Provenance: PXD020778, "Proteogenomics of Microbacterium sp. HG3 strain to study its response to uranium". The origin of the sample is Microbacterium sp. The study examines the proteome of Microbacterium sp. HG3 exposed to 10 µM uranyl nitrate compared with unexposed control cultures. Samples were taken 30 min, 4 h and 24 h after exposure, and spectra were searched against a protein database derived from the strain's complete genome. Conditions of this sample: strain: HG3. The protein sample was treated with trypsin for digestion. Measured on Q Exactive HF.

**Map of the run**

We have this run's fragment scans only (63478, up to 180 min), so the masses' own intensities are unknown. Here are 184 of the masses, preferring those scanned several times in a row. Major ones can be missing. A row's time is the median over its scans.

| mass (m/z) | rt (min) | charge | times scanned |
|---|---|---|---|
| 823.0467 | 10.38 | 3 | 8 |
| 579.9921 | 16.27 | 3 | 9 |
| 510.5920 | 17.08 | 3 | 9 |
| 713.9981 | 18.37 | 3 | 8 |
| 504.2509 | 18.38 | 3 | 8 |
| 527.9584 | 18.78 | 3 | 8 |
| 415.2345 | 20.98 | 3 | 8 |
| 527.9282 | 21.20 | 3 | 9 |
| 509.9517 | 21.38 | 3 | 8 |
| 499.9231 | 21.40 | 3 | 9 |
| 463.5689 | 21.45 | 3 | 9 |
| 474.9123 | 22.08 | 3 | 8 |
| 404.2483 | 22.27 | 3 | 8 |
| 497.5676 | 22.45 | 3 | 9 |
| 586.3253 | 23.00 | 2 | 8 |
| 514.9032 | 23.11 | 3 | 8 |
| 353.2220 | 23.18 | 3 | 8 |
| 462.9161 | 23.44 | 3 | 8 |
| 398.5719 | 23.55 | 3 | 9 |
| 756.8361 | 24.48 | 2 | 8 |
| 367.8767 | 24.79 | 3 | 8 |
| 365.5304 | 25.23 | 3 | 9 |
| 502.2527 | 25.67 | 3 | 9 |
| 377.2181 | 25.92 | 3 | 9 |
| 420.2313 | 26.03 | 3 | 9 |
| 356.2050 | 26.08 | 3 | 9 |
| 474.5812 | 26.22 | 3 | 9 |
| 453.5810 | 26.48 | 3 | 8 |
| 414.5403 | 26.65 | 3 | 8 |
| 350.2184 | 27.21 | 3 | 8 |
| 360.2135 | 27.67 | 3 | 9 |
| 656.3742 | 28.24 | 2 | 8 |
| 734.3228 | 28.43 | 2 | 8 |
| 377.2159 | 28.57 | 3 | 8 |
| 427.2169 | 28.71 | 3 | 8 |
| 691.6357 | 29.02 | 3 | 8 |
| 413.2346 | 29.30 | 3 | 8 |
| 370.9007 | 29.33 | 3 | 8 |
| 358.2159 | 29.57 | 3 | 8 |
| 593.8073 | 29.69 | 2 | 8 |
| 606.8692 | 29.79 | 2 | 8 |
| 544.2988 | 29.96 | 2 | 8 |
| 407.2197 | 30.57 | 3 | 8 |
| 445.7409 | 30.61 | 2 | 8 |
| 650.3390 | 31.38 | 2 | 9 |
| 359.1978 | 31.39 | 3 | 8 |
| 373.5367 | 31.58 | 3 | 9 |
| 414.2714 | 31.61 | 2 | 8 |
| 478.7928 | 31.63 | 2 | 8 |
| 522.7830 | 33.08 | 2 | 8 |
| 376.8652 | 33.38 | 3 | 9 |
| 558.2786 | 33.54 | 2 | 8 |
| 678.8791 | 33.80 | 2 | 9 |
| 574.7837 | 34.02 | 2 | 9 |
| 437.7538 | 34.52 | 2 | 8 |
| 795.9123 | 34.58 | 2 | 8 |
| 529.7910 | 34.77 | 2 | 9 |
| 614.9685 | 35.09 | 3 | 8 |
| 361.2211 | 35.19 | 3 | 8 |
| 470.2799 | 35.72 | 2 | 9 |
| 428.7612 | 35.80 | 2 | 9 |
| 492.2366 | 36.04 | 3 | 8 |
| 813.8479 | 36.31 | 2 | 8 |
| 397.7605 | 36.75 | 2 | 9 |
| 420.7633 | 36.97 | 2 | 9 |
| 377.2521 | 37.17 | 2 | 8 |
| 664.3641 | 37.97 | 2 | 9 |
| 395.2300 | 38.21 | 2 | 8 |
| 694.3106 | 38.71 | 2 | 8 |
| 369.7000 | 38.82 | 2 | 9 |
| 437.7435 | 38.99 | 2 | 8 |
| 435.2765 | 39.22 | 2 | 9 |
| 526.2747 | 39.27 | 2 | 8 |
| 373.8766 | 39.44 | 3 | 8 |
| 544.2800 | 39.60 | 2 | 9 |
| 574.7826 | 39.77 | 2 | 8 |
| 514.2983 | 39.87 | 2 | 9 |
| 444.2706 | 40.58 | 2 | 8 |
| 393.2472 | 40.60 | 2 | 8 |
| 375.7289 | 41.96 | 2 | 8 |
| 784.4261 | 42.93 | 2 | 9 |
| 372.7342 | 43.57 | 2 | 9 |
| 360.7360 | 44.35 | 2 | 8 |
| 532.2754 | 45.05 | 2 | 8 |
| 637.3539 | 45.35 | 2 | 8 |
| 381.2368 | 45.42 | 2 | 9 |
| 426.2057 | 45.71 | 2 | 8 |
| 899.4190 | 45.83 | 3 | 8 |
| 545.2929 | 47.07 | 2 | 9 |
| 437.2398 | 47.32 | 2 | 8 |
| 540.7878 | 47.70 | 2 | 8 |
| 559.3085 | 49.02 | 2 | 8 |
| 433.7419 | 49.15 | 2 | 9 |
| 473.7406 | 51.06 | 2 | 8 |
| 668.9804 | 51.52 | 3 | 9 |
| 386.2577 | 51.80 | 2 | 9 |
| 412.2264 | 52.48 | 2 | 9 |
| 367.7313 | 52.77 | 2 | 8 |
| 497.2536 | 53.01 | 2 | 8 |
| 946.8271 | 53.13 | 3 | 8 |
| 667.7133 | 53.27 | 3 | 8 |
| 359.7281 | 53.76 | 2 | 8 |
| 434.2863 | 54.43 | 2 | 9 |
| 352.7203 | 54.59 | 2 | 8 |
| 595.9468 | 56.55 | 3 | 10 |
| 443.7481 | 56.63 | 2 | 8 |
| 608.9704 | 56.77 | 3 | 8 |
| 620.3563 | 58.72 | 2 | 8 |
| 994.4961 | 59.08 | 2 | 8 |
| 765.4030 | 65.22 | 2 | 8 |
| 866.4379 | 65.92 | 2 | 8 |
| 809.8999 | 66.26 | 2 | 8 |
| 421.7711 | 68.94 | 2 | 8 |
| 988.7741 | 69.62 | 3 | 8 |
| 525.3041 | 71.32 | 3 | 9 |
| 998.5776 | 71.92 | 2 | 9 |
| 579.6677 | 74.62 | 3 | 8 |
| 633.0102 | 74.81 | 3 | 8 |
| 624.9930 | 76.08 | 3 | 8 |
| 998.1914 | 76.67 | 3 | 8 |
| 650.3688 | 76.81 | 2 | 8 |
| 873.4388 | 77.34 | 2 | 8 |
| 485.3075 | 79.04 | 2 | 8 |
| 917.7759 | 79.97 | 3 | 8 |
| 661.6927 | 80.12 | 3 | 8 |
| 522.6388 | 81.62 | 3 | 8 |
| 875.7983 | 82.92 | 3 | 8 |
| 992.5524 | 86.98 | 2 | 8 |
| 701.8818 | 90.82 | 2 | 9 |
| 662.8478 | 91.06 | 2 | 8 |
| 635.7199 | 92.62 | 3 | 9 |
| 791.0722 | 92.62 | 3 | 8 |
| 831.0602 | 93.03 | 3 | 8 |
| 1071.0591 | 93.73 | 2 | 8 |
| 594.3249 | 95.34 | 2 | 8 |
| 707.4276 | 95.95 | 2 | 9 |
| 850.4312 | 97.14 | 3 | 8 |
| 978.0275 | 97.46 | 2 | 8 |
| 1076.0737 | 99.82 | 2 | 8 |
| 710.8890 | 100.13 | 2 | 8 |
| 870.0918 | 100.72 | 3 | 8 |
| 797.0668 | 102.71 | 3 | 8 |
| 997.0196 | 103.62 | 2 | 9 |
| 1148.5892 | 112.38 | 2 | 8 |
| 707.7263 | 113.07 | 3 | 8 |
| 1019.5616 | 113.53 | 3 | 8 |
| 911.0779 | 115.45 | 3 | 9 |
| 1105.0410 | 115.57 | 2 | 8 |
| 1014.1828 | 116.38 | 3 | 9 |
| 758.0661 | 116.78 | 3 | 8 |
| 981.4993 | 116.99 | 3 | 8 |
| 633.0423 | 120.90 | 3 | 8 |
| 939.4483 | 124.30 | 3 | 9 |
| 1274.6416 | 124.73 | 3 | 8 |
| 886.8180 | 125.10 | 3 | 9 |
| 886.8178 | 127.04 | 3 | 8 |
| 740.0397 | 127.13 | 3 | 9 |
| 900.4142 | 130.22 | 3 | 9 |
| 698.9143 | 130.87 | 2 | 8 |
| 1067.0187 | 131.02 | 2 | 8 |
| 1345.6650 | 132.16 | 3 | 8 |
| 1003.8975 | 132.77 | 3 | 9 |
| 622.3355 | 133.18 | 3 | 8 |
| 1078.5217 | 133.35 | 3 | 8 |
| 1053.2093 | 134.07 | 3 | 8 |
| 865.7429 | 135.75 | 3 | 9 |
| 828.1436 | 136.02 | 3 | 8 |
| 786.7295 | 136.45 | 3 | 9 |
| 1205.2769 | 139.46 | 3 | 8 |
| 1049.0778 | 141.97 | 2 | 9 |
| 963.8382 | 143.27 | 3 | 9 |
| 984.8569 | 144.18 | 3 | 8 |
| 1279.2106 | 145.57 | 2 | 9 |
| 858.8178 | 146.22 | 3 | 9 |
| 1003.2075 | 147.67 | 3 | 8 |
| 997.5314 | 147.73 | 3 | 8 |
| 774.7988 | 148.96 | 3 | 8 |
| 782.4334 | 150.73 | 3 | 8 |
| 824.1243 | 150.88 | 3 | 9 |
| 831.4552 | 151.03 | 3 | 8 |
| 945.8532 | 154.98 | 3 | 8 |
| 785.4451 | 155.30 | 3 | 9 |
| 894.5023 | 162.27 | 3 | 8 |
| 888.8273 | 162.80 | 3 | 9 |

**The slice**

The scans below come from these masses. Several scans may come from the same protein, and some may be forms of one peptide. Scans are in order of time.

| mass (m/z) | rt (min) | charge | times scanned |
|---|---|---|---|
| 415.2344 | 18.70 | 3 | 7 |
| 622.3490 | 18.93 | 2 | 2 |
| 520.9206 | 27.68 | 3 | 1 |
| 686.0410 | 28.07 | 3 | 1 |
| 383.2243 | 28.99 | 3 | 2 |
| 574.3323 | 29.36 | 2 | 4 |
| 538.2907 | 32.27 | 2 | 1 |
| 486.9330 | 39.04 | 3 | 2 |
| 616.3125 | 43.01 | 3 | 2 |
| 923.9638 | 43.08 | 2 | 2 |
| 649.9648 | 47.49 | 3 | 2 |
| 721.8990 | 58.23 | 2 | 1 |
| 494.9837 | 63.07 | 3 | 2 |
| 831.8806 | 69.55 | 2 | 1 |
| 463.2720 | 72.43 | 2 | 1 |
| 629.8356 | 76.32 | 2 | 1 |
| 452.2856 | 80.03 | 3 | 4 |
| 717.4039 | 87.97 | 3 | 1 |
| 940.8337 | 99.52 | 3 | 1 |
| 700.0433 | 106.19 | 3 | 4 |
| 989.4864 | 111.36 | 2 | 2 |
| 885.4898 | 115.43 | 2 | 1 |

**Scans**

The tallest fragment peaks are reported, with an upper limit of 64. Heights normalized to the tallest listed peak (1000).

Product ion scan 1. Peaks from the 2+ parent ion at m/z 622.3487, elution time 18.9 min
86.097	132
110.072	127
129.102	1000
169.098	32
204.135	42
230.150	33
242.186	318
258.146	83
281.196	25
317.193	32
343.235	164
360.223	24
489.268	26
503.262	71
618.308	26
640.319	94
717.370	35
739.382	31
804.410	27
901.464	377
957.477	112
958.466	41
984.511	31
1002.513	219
Labelled peaks:
- 204.135: y2 +GK
- 360.223: y4 +GV
- 489.268: y5 +E
- 618.308: y6 +E
- 804.410: y8 +SV
- 901.464: y9 +P
- 1002.513: y10 +T
- 242.186: b2 +IK
- 343.235: b3 +T
- 129.102: y1-18
- 230.150: int(KT)
- 86.097: immonium L/I
Top hit: IKTPSVEEGVGK
How sure: very strong
Probably mixed in: RVQEELSDPAVHADAAR (3+), giving y3 317.193, y5 503.262, y6 640.319, y7 739.382

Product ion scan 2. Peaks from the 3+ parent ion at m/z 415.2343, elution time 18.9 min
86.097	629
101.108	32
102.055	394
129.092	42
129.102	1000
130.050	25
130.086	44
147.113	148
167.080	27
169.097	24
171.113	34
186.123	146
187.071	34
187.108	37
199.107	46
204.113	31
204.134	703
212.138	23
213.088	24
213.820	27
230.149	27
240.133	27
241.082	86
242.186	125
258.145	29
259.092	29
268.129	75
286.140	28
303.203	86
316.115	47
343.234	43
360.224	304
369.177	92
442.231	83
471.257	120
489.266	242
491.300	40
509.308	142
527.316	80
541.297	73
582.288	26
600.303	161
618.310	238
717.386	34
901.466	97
Same neutral mass as scan 1, in a different charge state and at about the same time. Recurring here: scan 1's b2, b3, y2, y4, y5, y6 and y9.
Labelled peaks:
- 147.113: y1 +K
- 204.134: y2 +G
- 303.203: y3 +V
- 360.224: y4 +G
- 489.266: y5 +E
- 618.310: y6 +E
- 717.386: y7 +V
- 901.466: y9 +PS
- 242.186: b2 +IK
- 343.234: b3 +T
- 527.316: b5 +PS
- 471.257: b9^2
- 129.102: y1-18
- 130.086: y1-17
- 186.123: y2-18
- 187.108: y2-17
- 600.303: y6-18
- 442.231: y9-18^2
- 509.308: b5-18
- 171.113: int(TP-28)
- 187.071: int(EG)
- 199.107: int(TP)
- 212.138: int(KT-18)
- 230.149: int(KT)
- 241.082: int(EE-18)
- 259.092: int(EE)
- 268.129: int(TPS-18)
- 286.140: int(TPS)
- 316.115: int(EEG)
- 86.097: immonium L/I
- 101.108: immonium K
- 102.055: immonium E
Top hit: IKTPSVEEGVGK
How sure: very strong

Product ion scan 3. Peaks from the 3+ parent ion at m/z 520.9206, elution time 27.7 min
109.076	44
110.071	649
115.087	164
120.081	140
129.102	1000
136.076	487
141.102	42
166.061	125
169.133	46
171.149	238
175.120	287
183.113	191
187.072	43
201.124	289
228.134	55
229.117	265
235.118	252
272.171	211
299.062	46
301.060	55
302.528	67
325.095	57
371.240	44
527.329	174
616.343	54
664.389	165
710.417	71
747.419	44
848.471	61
Labelled peaks:
- 175.120: y1 +R
- 272.171: y2 +P
- 371.240: y3 +V
- 527.329: y5 +GV
- 664.389: y6 +H
- 229.117: b2 +LD
- 848.471: y8-64
- 201.124: a2
- 187.072: int(DA)
- 110.071: immonium H
- 136.076: immonium Y
Top hit: LDAGYETM(ox)HGVVPR
How sure: strong

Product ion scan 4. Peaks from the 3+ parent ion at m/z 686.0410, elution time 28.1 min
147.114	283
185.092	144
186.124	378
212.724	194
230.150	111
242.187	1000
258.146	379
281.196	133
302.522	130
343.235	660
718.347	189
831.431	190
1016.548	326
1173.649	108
Against scan 1, this peptide measures about 812.42 Da heavier. Shared peaks include scan 1's b2 and b3. Moved by the same mass: that scan's y2 to 1016.548 (y10 here).
Labelled peaks:
- 147.114: y1 +K
- 718.347: y7
- 831.431: y8 +L
- 1016.548: y10 +GK
- 242.187: b2 +IK
- 343.235: b3 +T
- 258.146: y2-17
- 185.092: int(PS)
- 186.124: int(GK)
- 230.150: int(KT)
Top hit: IKTPSVEEGVGKLSGGNQQK
How sure: strong

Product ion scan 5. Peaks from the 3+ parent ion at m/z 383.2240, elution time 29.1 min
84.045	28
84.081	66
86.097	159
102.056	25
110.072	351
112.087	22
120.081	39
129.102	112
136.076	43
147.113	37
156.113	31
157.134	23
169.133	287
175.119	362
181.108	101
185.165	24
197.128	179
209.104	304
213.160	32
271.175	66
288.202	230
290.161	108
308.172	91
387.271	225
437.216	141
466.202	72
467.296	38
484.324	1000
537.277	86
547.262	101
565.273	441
Labelled peaks:
- 175.119: y1 +R
- 288.202: y2 +L
- 387.271: y3 +V
- 484.324: y4 +P
- 209.104: b2 +HA
- 308.172: b3 +V
- 437.216: b4 +E
- 565.273: b6 +AG
- 271.175: y2-17
- 467.296: y4-17
- 290.161: b3-18
- 547.262: b6-18
- 181.108: a2
- 537.277: a6
- 169.133: int(VP-28)
- 185.165: int(VL-28)
- 197.128: int(VP)
- 213.160: int(VL)
- 84.045: immonium E-18
- 86.097: immonium L/I
- 102.056: immonium E
- 110.072: immonium H
- 112.087: immonium R-17
Top hit: HAVEAGVPVLR
How sure: very strong

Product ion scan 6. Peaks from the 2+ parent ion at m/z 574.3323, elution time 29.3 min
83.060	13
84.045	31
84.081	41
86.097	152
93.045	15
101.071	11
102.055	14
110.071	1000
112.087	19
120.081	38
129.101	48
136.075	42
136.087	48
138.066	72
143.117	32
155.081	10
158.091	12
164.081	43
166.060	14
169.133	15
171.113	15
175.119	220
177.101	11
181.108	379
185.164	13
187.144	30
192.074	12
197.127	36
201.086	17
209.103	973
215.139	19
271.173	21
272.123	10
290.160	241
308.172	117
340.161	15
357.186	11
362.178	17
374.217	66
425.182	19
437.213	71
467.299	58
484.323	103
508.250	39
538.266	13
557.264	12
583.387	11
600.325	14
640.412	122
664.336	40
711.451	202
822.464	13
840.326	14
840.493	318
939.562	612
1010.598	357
The same neutral mass as scan 5, in a different charge state and at about the same time. Shared peaks include scan 5's b2, b3, b4, y1 and y4.
Labelled peaks:
- 175.119: y1 +R
- 484.323: y4 +PVL
- 583.387: y5 +V
- 640.412: y6 +G
- 711.451: y7 +A
- 840.493: y8 +E
- 939.562: y9 +V
- 1010.598: y10 +A
- 209.103: b2 +HA
- 308.172: b3 +V
- 437.213: b4 +E
- 508.250: b5 +A
- 664.336: b7 +GV
- 158.091: y1-17
- 271.173: y2-17
- 467.299: y4-17
- 290.160: b3-18
- 181.108: a2
- 143.117: int(AV-28)
- 169.133: int(VP-28)
- 171.113: int(AV)
- 197.127: int(VP)
- 201.086: int(EA)
- 84.045: immonium E-18
- 86.097: immonium L/I
- 102.055: immonium E
- 110.071: immonium H
- 112.087: immonium R-17
Top hit: HAVEAGVPVLR
How sure: very strong

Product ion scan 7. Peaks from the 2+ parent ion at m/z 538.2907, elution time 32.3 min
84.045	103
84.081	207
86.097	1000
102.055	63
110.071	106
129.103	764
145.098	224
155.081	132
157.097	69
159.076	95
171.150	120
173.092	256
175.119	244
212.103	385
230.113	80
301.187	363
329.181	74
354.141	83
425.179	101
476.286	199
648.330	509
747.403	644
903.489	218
Labelled peaks:
- 175.119: y1 +R
- 476.286: y4 +LST
- 648.330: y6 +GD
- 747.403: y7 +V
- 903.489: y9 +GV
- 173.092: b2 +AT
- 230.113: b3 +G
- 329.181: b4 +V
- 155.081: b2-18
- 212.103: b3-18
- 145.098: a2
- 301.187: a4
- 129.103: int(GV-28)
- 157.097: int(GV)
- 159.076: int(TG)
- 86.097: immonium L/I
Top hit: ATGVVGDLSTR
How sure: very strong

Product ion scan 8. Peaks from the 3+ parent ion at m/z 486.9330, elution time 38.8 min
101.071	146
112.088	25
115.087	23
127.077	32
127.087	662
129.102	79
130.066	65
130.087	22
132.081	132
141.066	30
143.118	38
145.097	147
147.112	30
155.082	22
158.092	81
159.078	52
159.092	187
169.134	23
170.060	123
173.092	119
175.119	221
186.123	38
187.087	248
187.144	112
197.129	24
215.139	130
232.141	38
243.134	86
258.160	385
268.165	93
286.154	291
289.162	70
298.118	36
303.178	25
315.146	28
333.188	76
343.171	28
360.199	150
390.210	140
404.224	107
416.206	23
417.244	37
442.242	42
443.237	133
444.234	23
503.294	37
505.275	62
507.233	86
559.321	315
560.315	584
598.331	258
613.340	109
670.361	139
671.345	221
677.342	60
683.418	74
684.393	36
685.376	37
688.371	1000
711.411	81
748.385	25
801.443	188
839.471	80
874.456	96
Labelled peaks:
- 175.119: y1 +R
- 232.141: y2 +G
- 303.178: y3 +A
- 360.199: y4 +G
- 507.233: y5 +M(ox)
- 677.342: y7 +GL
- 748.385: y8 +A
- 343.171: b3 +RGE
- 442.242: b4 +V
- 598.331: b6 +VG
- 711.411: b7 +I
- 839.471: b9 +AG
- 158.092: y1-17
- 286.154: y3-17
- 443.237: y5-64
- 613.340: y7-64
- 683.418: a7
- 112.088: immonium R-17
Top hit: RGEVVGIAGLM(ox)GAGR
How sure: very strong
Probably mixed in: VWQGLTGGR (2+), giving y3 289.162, y4 390.210, y5 503.294, y6 560.315, y7 688.371, y8 874.456

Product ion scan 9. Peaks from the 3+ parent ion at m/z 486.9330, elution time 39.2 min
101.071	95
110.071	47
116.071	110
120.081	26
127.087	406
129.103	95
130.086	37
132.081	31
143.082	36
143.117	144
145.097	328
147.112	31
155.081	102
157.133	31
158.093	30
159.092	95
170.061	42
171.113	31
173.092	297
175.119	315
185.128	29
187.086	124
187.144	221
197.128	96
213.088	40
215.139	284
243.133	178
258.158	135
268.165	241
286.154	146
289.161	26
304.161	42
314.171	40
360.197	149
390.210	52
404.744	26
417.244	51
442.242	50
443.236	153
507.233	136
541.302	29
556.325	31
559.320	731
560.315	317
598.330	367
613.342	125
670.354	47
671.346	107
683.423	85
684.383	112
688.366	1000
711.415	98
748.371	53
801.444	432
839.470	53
The same precursor as scan 8 and at about the same time. Shared peaks include that scan's b4, b6, b7, b9, y1, y4, y5 and y8.
Labelled peaks:
- 175.119: y1 +R
- 360.197: y4 +GAG
- 507.233: y5 +M(ox)
- 748.371: y8 +AGL
- 442.242: b4
- 541.302: b5 +V
- 598.330: b6 +G
- 711.415: b7 +I
- 839.470: b9 +AG
- 158.093: y1-17
- 286.154: y3-17
- 443.236: y5-64
- 613.342: y7-64
- 683.423: a7
Top hit: RGEVVGIAGLM(ox)GAGR
How sure: very strong

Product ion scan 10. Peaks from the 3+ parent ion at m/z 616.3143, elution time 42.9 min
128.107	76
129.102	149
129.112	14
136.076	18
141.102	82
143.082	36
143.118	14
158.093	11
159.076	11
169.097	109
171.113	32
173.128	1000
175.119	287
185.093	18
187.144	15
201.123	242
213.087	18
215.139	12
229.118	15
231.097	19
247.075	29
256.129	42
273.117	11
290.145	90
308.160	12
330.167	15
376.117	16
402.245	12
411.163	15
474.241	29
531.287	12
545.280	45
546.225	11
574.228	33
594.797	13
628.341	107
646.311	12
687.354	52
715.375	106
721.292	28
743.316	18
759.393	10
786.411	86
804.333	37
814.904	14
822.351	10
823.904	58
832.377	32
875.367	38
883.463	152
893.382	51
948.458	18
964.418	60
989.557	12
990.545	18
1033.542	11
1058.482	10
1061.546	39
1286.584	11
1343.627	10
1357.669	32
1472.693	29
Labelled peaks:
- 175.119: y1 +R
- 290.145: y2 +D
- 646.311: y5 +INE
- 832.377: y7 +GE
- 594.797: y10^2 +ISR
- 823.904: y14^2
- 201.123: b2 +TV
- 330.167: b3 +E
- 158.093: y1-17
- 273.117: y2-17
- 1058.482: y9-17
- 1286.584: y11-17
- 814.904: y14-18^2
- 173.128: a2
- 187.144: int(TL-28)
- 213.087: int(ET-18)
- 215.139: int(TL)
- 229.118: int(VE)
- 231.097: int(ET)
- 129.112: immonium R
Top hit: TVETLDISRGEINEDR
How sure: strong
Probably mixed in: VAVYTHGYGLVAAAGNQR (3+), giving b2 171.113, y4 474.241, y5 545.280, y7 687.354, b9 948.458, b10 1061.546

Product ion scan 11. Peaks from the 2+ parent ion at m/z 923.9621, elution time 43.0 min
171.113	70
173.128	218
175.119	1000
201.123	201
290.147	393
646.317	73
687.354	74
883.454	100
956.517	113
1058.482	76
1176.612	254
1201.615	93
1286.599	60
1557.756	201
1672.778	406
Same neutral mass as scan 10, at another charge and at about the same time. Recurring here: scan 10's b2, y1, y2 and y5.
Labelled peaks:
- 175.119: y1 +R
- 290.147: y2 +D
- 646.317: y5 +INE
- 201.123: b2 +TV
- 1201.615: b11
- 1557.756: b14 +INE
- 1672.778: b15 +D
- 1058.482: y9-17
- 1286.599: y11-17
- 173.128: a2
Top hit: TVETLDISRGEINEDR
How sure: strong

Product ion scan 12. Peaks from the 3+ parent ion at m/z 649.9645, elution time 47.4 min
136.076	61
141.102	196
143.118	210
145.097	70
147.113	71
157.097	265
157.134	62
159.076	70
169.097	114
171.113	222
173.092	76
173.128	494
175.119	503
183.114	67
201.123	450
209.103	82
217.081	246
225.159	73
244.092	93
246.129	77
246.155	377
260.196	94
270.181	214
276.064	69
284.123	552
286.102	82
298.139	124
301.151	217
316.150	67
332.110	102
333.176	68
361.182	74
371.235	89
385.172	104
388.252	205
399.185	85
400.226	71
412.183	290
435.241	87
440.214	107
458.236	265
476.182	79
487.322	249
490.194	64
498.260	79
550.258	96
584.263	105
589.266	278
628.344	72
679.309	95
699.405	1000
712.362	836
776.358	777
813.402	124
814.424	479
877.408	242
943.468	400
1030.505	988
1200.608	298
Labelled peaks:
- 175.119: y1 +R
- 435.241: y3 +LM(ox)
- 550.258: y4 +D
- 679.309: y5 +E
- 776.358: y6 +P
- 877.408: y7 +T
- 201.123: b2 +VT
- 316.150: b3 +D
- 476.182: b4 +C(cam)
- 589.266: b5 +I
- 712.362: y6-64
- 183.114: b2-18
- 298.139: b3-18
- 173.128: a2
- 284.123: int(PAD)
- 301.151: int(QAT)
- 399.185: int(ATPE)
- 412.183: int(PADQ)
- 490.194: int(TDC(cam)I)
Top hit: VTDC(cam)IPADQATPEDLM(ox)R
How sure: very strong
Probably mixed in: VGLSEDPDVQIK (2+), giving y1 147.113, b2 157.097, y2 260.196, b3 270.181, y4 487.322, y6 699.405, y8 943.468, y9 1030.505, y11 1200.608

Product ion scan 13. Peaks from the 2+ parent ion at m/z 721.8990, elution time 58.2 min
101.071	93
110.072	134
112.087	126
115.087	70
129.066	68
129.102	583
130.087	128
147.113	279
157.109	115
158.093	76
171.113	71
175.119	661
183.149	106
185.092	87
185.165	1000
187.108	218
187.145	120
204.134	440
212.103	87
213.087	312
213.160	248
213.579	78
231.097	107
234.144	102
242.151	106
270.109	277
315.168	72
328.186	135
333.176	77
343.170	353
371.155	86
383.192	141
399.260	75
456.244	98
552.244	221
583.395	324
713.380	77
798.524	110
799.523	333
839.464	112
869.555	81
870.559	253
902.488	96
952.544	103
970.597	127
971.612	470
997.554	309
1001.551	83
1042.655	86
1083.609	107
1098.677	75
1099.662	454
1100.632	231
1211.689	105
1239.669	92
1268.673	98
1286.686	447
Relative to scan 8, this peptide measures about 15.99 Da lighter. Recurring here: scan 8's b3, b9 and y1.
Labelled peaks:
- 175.119: y1 +R
- 902.488: y10
- 1001.551: y11 +V
- 1100.632: y12 +V
- 1286.686: y14 +GE
- 343.170: b3 +RGE
- 839.464: b9
- 952.544: b10 +L
- 1083.609: b11 +M
- 1268.673: b14 +GAG
- 157.109: y1-18
- 158.093: y1-17
- 713.380: precursor-17^2
- 242.151: int(GIA)
- 328.186: int(EVV)
- 112.087: immonium R-17
Top hit: RGEVVGIAGLMGAGR
How sure: very strong

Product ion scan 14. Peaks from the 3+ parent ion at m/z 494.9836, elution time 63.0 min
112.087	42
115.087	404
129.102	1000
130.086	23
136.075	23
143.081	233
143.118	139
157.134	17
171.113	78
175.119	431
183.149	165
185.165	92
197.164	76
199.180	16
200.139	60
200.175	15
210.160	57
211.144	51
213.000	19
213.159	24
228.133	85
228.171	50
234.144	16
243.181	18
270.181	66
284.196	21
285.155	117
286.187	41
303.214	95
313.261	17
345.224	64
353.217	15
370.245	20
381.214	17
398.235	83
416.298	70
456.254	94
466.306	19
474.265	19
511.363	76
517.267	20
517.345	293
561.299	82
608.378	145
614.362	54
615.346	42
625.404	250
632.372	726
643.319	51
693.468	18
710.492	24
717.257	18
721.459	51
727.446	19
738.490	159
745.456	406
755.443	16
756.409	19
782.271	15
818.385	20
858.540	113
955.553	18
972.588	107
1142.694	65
Labelled peaks:
- 175.119: y1 +R
- 303.214: y2 +K
- 416.298: y3 +I
- 517.345: y4 +T
- 632.372: y5 +D
- 745.456: y6 +L
- 858.540: y7 +L
- 972.588: y8 +N
- 1142.694: y10 +GL
- 228.171: b2 +KV
- 511.363: b5 +LGL
- 625.404: b6 +N
- 738.490: b7 +L
- 286.187: y2-17
- 200.139: y3-17^2
- 614.362: y5-18
- 615.346: y5-17
- 727.446: y6-18
- 955.553: y8-17
- 210.160: b2-18
- 211.144: b2-17
- 608.378: b6-17
- 721.459: b7-17
- 200.175: a2
- 313.261: a3
- 710.492: a7
- 143.118: int(LG-28)
- 171.113: int(LG)
- 185.165: int(VL-28)
- 213.159: int(VL)
- 228.133: int(LN)
- 270.181: int(VLG)
- 284.196: int(LGL)
- 285.155: int(GLN)
- 112.087: immonium R-17
Top hit: KVLGLNLLDTIKR
How sure: very strong

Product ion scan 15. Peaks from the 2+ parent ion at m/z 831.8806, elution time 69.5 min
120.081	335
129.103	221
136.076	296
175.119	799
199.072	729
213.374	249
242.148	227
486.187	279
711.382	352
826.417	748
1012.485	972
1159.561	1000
Labelled peaks:
- 175.119: y1 +R
- 711.382: y6
- 826.417: y7 +D
- 1012.485: y8 +W
- 1159.561: y9 +F
- 199.072: b2-18
- 486.187: b5-18
- 120.081: immonium F
Top hit: DTESAFWDTVAHQR
How sure: strong

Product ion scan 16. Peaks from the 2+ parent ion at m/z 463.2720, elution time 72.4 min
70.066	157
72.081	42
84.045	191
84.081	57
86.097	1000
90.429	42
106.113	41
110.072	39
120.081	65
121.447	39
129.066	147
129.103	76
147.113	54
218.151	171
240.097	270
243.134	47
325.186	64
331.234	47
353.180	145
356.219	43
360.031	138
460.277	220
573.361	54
Labelled peaks:
- 147.113: y1 +K
- 218.151: y2 +A
- 331.234: y3 +I
- 460.277: y4 +E
- 573.361: y5 +I
- 240.097: b2 +(pyro)-QQ
- 353.180: b3 +L
- 129.103: y1-18
- 84.045: a1
- 325.186: a3
- 243.134: int(IE)
- 356.219: int(LIE)
- 84.081: immonium K-17
- 86.097: immonium L/I
Top hit: (pyro)-QQLIEIAK
How sure: very strong

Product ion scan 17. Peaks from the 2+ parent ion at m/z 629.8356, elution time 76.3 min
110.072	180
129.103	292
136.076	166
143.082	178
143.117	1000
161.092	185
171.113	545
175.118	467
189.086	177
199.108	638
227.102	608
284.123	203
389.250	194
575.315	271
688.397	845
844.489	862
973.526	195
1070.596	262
Labelled peaks:
- 175.118: y1 +R
- 389.250: y3 +LT
- 575.315: y5 +AD
- 688.397: y6 +L
- 844.489: y8 +GV
- 973.526: y9 +E
- 189.086: b2 +TS
- 161.092: a2
- 199.108: int(PE-28)
- 227.102: int(PE)
- 284.123: int(PEG)
Top hit: TSPEGVLADLTR
How sure: very strong

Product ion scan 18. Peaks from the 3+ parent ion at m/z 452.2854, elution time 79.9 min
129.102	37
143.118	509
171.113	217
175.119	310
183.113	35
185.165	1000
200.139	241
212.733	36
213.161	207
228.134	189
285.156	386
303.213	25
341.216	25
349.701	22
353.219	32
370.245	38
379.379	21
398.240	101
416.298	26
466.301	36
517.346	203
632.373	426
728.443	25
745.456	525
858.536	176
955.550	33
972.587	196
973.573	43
Against scan 14, the neutral mass is about 128.09 Da lighter. The peaks in common include that scan's y1, y2, y3, y4, y5, y6, y7 and y8.
Labelled peaks:
- 175.119: y1 +R
- 303.213: y2 +K
- 416.298: y3 +I
- 517.346: y4 +T
- 632.373: y5 +D
- 745.456: y6 +L
- 858.536: y7 +L
- 972.587: y8 +N
- 213.161: b2 +VL
- 200.139: y3-17^2
- 955.550: y8-17
- 185.165: a2
- 143.118: int(LG-28)
- 171.113: int(LG)
- 228.134: int(LN)
- 285.156: int(GLN)
- 341.216: int(LNL)
- 398.240: int(LGLN)
Top hit: VLGLNLLDTIKR
How sure: very strong

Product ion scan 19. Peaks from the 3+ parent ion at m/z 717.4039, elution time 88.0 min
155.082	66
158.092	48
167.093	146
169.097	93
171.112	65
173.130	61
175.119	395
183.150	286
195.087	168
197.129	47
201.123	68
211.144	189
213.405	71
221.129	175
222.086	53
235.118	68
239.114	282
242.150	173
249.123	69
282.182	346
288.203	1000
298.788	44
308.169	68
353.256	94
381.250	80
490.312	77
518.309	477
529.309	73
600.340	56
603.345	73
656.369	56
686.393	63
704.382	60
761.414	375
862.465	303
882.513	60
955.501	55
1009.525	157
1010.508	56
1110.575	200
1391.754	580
Labelled peaks:
- 175.119: y1 +R
- 288.203: y2 +L
- 603.345: y5 +SID
- 761.414: y7 +GT
- 862.465: y8 +T
- 1009.525: y9 +F
- 1110.575: y10 +T
- 1391.754: y13 +PAI
- 242.150: b3 +GAI
- 158.092: y1-17
- 169.097: int(PA)
- 171.112: int(AV)
- 173.130: int(SI-28)
- 183.150: int(IP-28)
- 201.123: int(SI)
- 211.144: int(IP)
- 221.129: int(TF-28)
- 235.118: int(HP)
- 249.123: int(TF)
- 282.182: int(AIP)
- 308.169: int(AVH)
- 381.250: int(PLAV)
- 518.309: int(PLAVH)
Top hit: GAIPLAVHPAITFTGTSIDLR
How sure: very strong

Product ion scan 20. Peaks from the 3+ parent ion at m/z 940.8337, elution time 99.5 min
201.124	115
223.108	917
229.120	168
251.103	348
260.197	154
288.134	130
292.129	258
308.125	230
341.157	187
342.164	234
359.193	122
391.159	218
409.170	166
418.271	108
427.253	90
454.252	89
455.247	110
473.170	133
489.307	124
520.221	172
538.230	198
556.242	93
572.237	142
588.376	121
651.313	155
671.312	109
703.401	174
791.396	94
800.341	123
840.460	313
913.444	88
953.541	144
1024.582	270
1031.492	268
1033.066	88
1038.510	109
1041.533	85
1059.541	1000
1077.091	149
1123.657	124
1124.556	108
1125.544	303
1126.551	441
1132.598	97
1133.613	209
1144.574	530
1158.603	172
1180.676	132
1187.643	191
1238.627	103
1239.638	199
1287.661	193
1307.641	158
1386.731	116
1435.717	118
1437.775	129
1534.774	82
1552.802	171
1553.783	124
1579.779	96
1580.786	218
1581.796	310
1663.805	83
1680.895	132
Labelled peaks:
- 260.197: y2 +IK
- 418.271: y4 +SA
- 489.307: y5 +A
- 588.376: y6 +V
- 703.401: y7 +D
- 840.460: y8 +H
- 953.541: y9 +L
- 1024.582: y10 +A
- 1123.657: y11 +V
- 1437.775: y14 +GQE
- 1552.802: y15 +D
- 1680.895: y16 +K
- 1033.066: y20^2
- 251.103: b2 +SY
- 308.125: b3 +G
- 409.170: b4 +T
- 556.242: b5 +F
- 1059.541: b20^2
- 201.124: y4-17^2
- 1534.774: y15-18
- 391.159: b4-18
- 538.230: b5-18
- 651.313: b6-18
- 223.108: a2
- 229.120: int(EV)
- 359.193: int(LSGT)
Top hit: SYGTFLSGTLIKDGQEVALHDVASAIK
How sure: very strong
Probably mixed in: KSTLEVEDEIYQVEVPMEDVVEIK (3+), giving b9 1031.492, b10 1144.574, y11 1287.661, b11 1307.641, y12 1386.731, b14 1663.805

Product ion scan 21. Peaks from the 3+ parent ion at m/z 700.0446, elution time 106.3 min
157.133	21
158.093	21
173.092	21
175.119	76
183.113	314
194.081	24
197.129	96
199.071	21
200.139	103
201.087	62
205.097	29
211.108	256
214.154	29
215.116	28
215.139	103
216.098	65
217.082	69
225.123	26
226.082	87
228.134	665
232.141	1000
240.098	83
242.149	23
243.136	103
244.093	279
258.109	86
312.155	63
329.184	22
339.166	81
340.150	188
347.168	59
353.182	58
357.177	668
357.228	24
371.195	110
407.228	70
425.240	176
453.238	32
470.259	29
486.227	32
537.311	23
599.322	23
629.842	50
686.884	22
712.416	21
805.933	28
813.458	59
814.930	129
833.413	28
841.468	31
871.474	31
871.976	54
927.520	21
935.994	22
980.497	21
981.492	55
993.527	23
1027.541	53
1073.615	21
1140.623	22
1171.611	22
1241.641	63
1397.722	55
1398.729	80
Labelled peaks:
- 175.119: y1 +R
- 232.141: y2 +G
- 347.168: y3 +D
- 629.842: y11^2
- 814.930: y14^2 +EQI
- 871.474: y15^2 +I
- 935.994: y16^2 +E
- 228.134: b2 +LN
- 357.177: b3 +E
- 470.259: b4 +I
- 158.093: y1-17
- 215.116: y2-17
- 243.136: y4-18^2
- 599.322: y5-17
- 712.416: y6-17
- 813.458: y7-17
- 407.228: y7-17^2
- 1241.641: y11-17
- 805.933: y14-18^2
- 211.108: b2-17
- 339.166: b3-18
- 340.150: b3-17
- 453.238: b4-17
- 200.139: a2
- 329.184: a3
- 197.129: int(IT-18)
- 214.154: int(QI-28)
- 215.139: int(IT)
- 216.098: int(NE-28)
- 226.082: int(NE-18)
- 240.098: int(EQ-18)
- 242.149: int(QI)
- 244.093: int(NE)
- 258.109: int(EQ)
- 353.182: int(IEQ-18)
- 371.195: int(IEQ)
- 871.976: y15^2 isotope
Top hit: LNEIEQIADEITIIRDGR
How sure: strong

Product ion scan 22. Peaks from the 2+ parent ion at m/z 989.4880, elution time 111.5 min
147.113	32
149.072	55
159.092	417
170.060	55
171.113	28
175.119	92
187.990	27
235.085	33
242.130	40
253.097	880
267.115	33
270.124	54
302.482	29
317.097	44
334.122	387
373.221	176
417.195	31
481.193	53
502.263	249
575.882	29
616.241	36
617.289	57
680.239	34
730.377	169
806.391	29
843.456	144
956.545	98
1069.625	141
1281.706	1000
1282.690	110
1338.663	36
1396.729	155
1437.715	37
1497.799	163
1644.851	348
Labelled peaks:
- 175.119: y1 +R
- 373.221: y3 +PT
- 502.263: y4 +E
- 617.289: y5 +D
- 730.377: y6 +L
- 843.456: y7 +I
- 956.545: y8 +L
- 1069.625: y9 +L
- 1281.706: y11 +PD
- 1396.729: y12 +D
- 1497.799: y13 +T
- 1644.851: y14 +F
- 334.122: b2 +WM(ox)
- 481.193: b3 +F
- 270.124: b2-64
- 417.195: b3-64
- 159.092: immonium W
Top hit: WM(ox)FTDPDLLILDEPTR
How sure: very strong

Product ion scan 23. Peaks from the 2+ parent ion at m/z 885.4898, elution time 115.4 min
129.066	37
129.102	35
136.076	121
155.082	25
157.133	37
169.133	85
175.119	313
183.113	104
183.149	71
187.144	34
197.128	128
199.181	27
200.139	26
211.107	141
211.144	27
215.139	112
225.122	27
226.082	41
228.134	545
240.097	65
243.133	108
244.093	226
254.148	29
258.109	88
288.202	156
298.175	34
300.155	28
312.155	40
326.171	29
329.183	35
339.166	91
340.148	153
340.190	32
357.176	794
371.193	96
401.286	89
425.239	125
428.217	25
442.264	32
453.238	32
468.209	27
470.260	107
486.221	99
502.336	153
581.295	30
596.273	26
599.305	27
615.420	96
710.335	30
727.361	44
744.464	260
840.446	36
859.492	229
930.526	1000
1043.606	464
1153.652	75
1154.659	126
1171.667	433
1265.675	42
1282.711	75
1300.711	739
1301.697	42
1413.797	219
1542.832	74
Against scan 21, this peptide measures about 328.15 Da lighter. The peaks in common include scan 21's b2, b3, b4 and y1.
Labelled peaks:
- 175.119: y1 +R
- 288.202: y2 +I
- 401.286: y3 +I
- 502.336: y4 +T
- 615.420: y5 +I
- 744.464: y6 +E
- 859.492: y7 +D
- 930.526: y8 +A
- 1043.606: y9 +I
- 1171.667: y10 +Q
- 1300.711: y11 +E
- 1413.797: y12 +I
- 1542.832: y13 +E
- 228.134: b2 +LN
- 357.176: b3 +E
- 470.260: b4 +I
- 599.305: b5 +E
- 727.361: b6 +Q
- 840.446: b7 +I
- 1153.652: y10-18
- 1282.711: y11-18
- 211.107: b2-17
- 339.166: b3-18
- 340.148: b3-17
- 453.238: b4-17
- 581.295: b5-18
- 710.335: b6-17
- 200.139: a2
- 329.183: a3
- 442.264: a4
- 187.144: int(IT-28)
- 197.128: int(IT-18)
- 215.139: int(IT)
- 225.122: int(EI-18)
- 226.082: int(NE-18)
- 240.097: int(EQ-18)
- 243.133: int(EI)
- 244.093: int(NE)
- 258.109: int(EQ)
- 300.155: int(IAD)
- 371.193: int(IEQ)
- 428.217: int(QIAD)
- 486.221: int(NEIE)
Top hit: LNEIEQIADEITIIR
How sure: very strong

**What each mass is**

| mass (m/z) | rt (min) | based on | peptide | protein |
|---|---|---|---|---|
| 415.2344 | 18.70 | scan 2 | IKTPSVEEGVGK | gguA |
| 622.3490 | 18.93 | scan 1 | IKTPSVEEGVGK | gguA |
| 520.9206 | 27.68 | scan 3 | LDAGYETM(ox)HGVVPR | - |
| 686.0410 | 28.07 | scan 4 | IKTPSVEEGVGKLSGGNQQK | gguA |
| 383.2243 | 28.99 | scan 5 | HAVEAGVPVLR | - |
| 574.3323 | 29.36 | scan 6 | HAVEAGVPVLR | - |
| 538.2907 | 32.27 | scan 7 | ATGVVGDLSTR | - |
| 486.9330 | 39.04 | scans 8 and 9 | RGEVVGIAGLM(ox)GAGR | gguA |
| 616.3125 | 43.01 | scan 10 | TVETLDISRGEINEDR | gguA |
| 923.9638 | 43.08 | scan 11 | TVETLDISRGEINEDR | gguA |
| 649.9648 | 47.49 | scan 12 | VTDC(cam)IPADQATPEDLM(ox)R | gguA |
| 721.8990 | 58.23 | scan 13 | RGEVVGIAGLMGAGR | gguA |
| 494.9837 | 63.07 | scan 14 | KVLGLNLLDTIKR | gguA |
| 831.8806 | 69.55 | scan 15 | DTESAFWDTVAHQR | - |
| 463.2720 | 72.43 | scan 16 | (pyro)-QQLIEIAK | gguA |
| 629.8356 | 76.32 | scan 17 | TSPEGVLADLTR | - |
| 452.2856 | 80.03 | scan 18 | VLGLNLLDTIKR | gguA |
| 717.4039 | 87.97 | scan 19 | GAIPLAVHPAITFTGTSIDLR | DUF2520 domain-containing protein (A0AAJ5VCG5) |
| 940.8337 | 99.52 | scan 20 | SYGTFLSGTLIKDGQEVALHDVASAIK | gguA |
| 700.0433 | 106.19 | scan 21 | LNEIEQIADEITIIRDGR | gguA |
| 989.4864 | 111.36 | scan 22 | WM(ox)FTDPDLLILDEPTR | gguA |
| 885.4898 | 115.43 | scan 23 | LNEIEQIADEITIIR | gguA |

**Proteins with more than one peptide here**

- Scans 1, 2, 4, 8, 9, 10, 11, 12, 13, 14, 16, 18, 20, 21, 22 and 23: 12 peptides of Sugar ABC transporter ATP-binding protein (gguA, A0ACD4BAS7, Microbacterium maritypicum). These scans cover residues 149-156, 203-236, 289-303, 314-340, 351-363, 397-416, 422-437 and 486-502 of its 513 residues.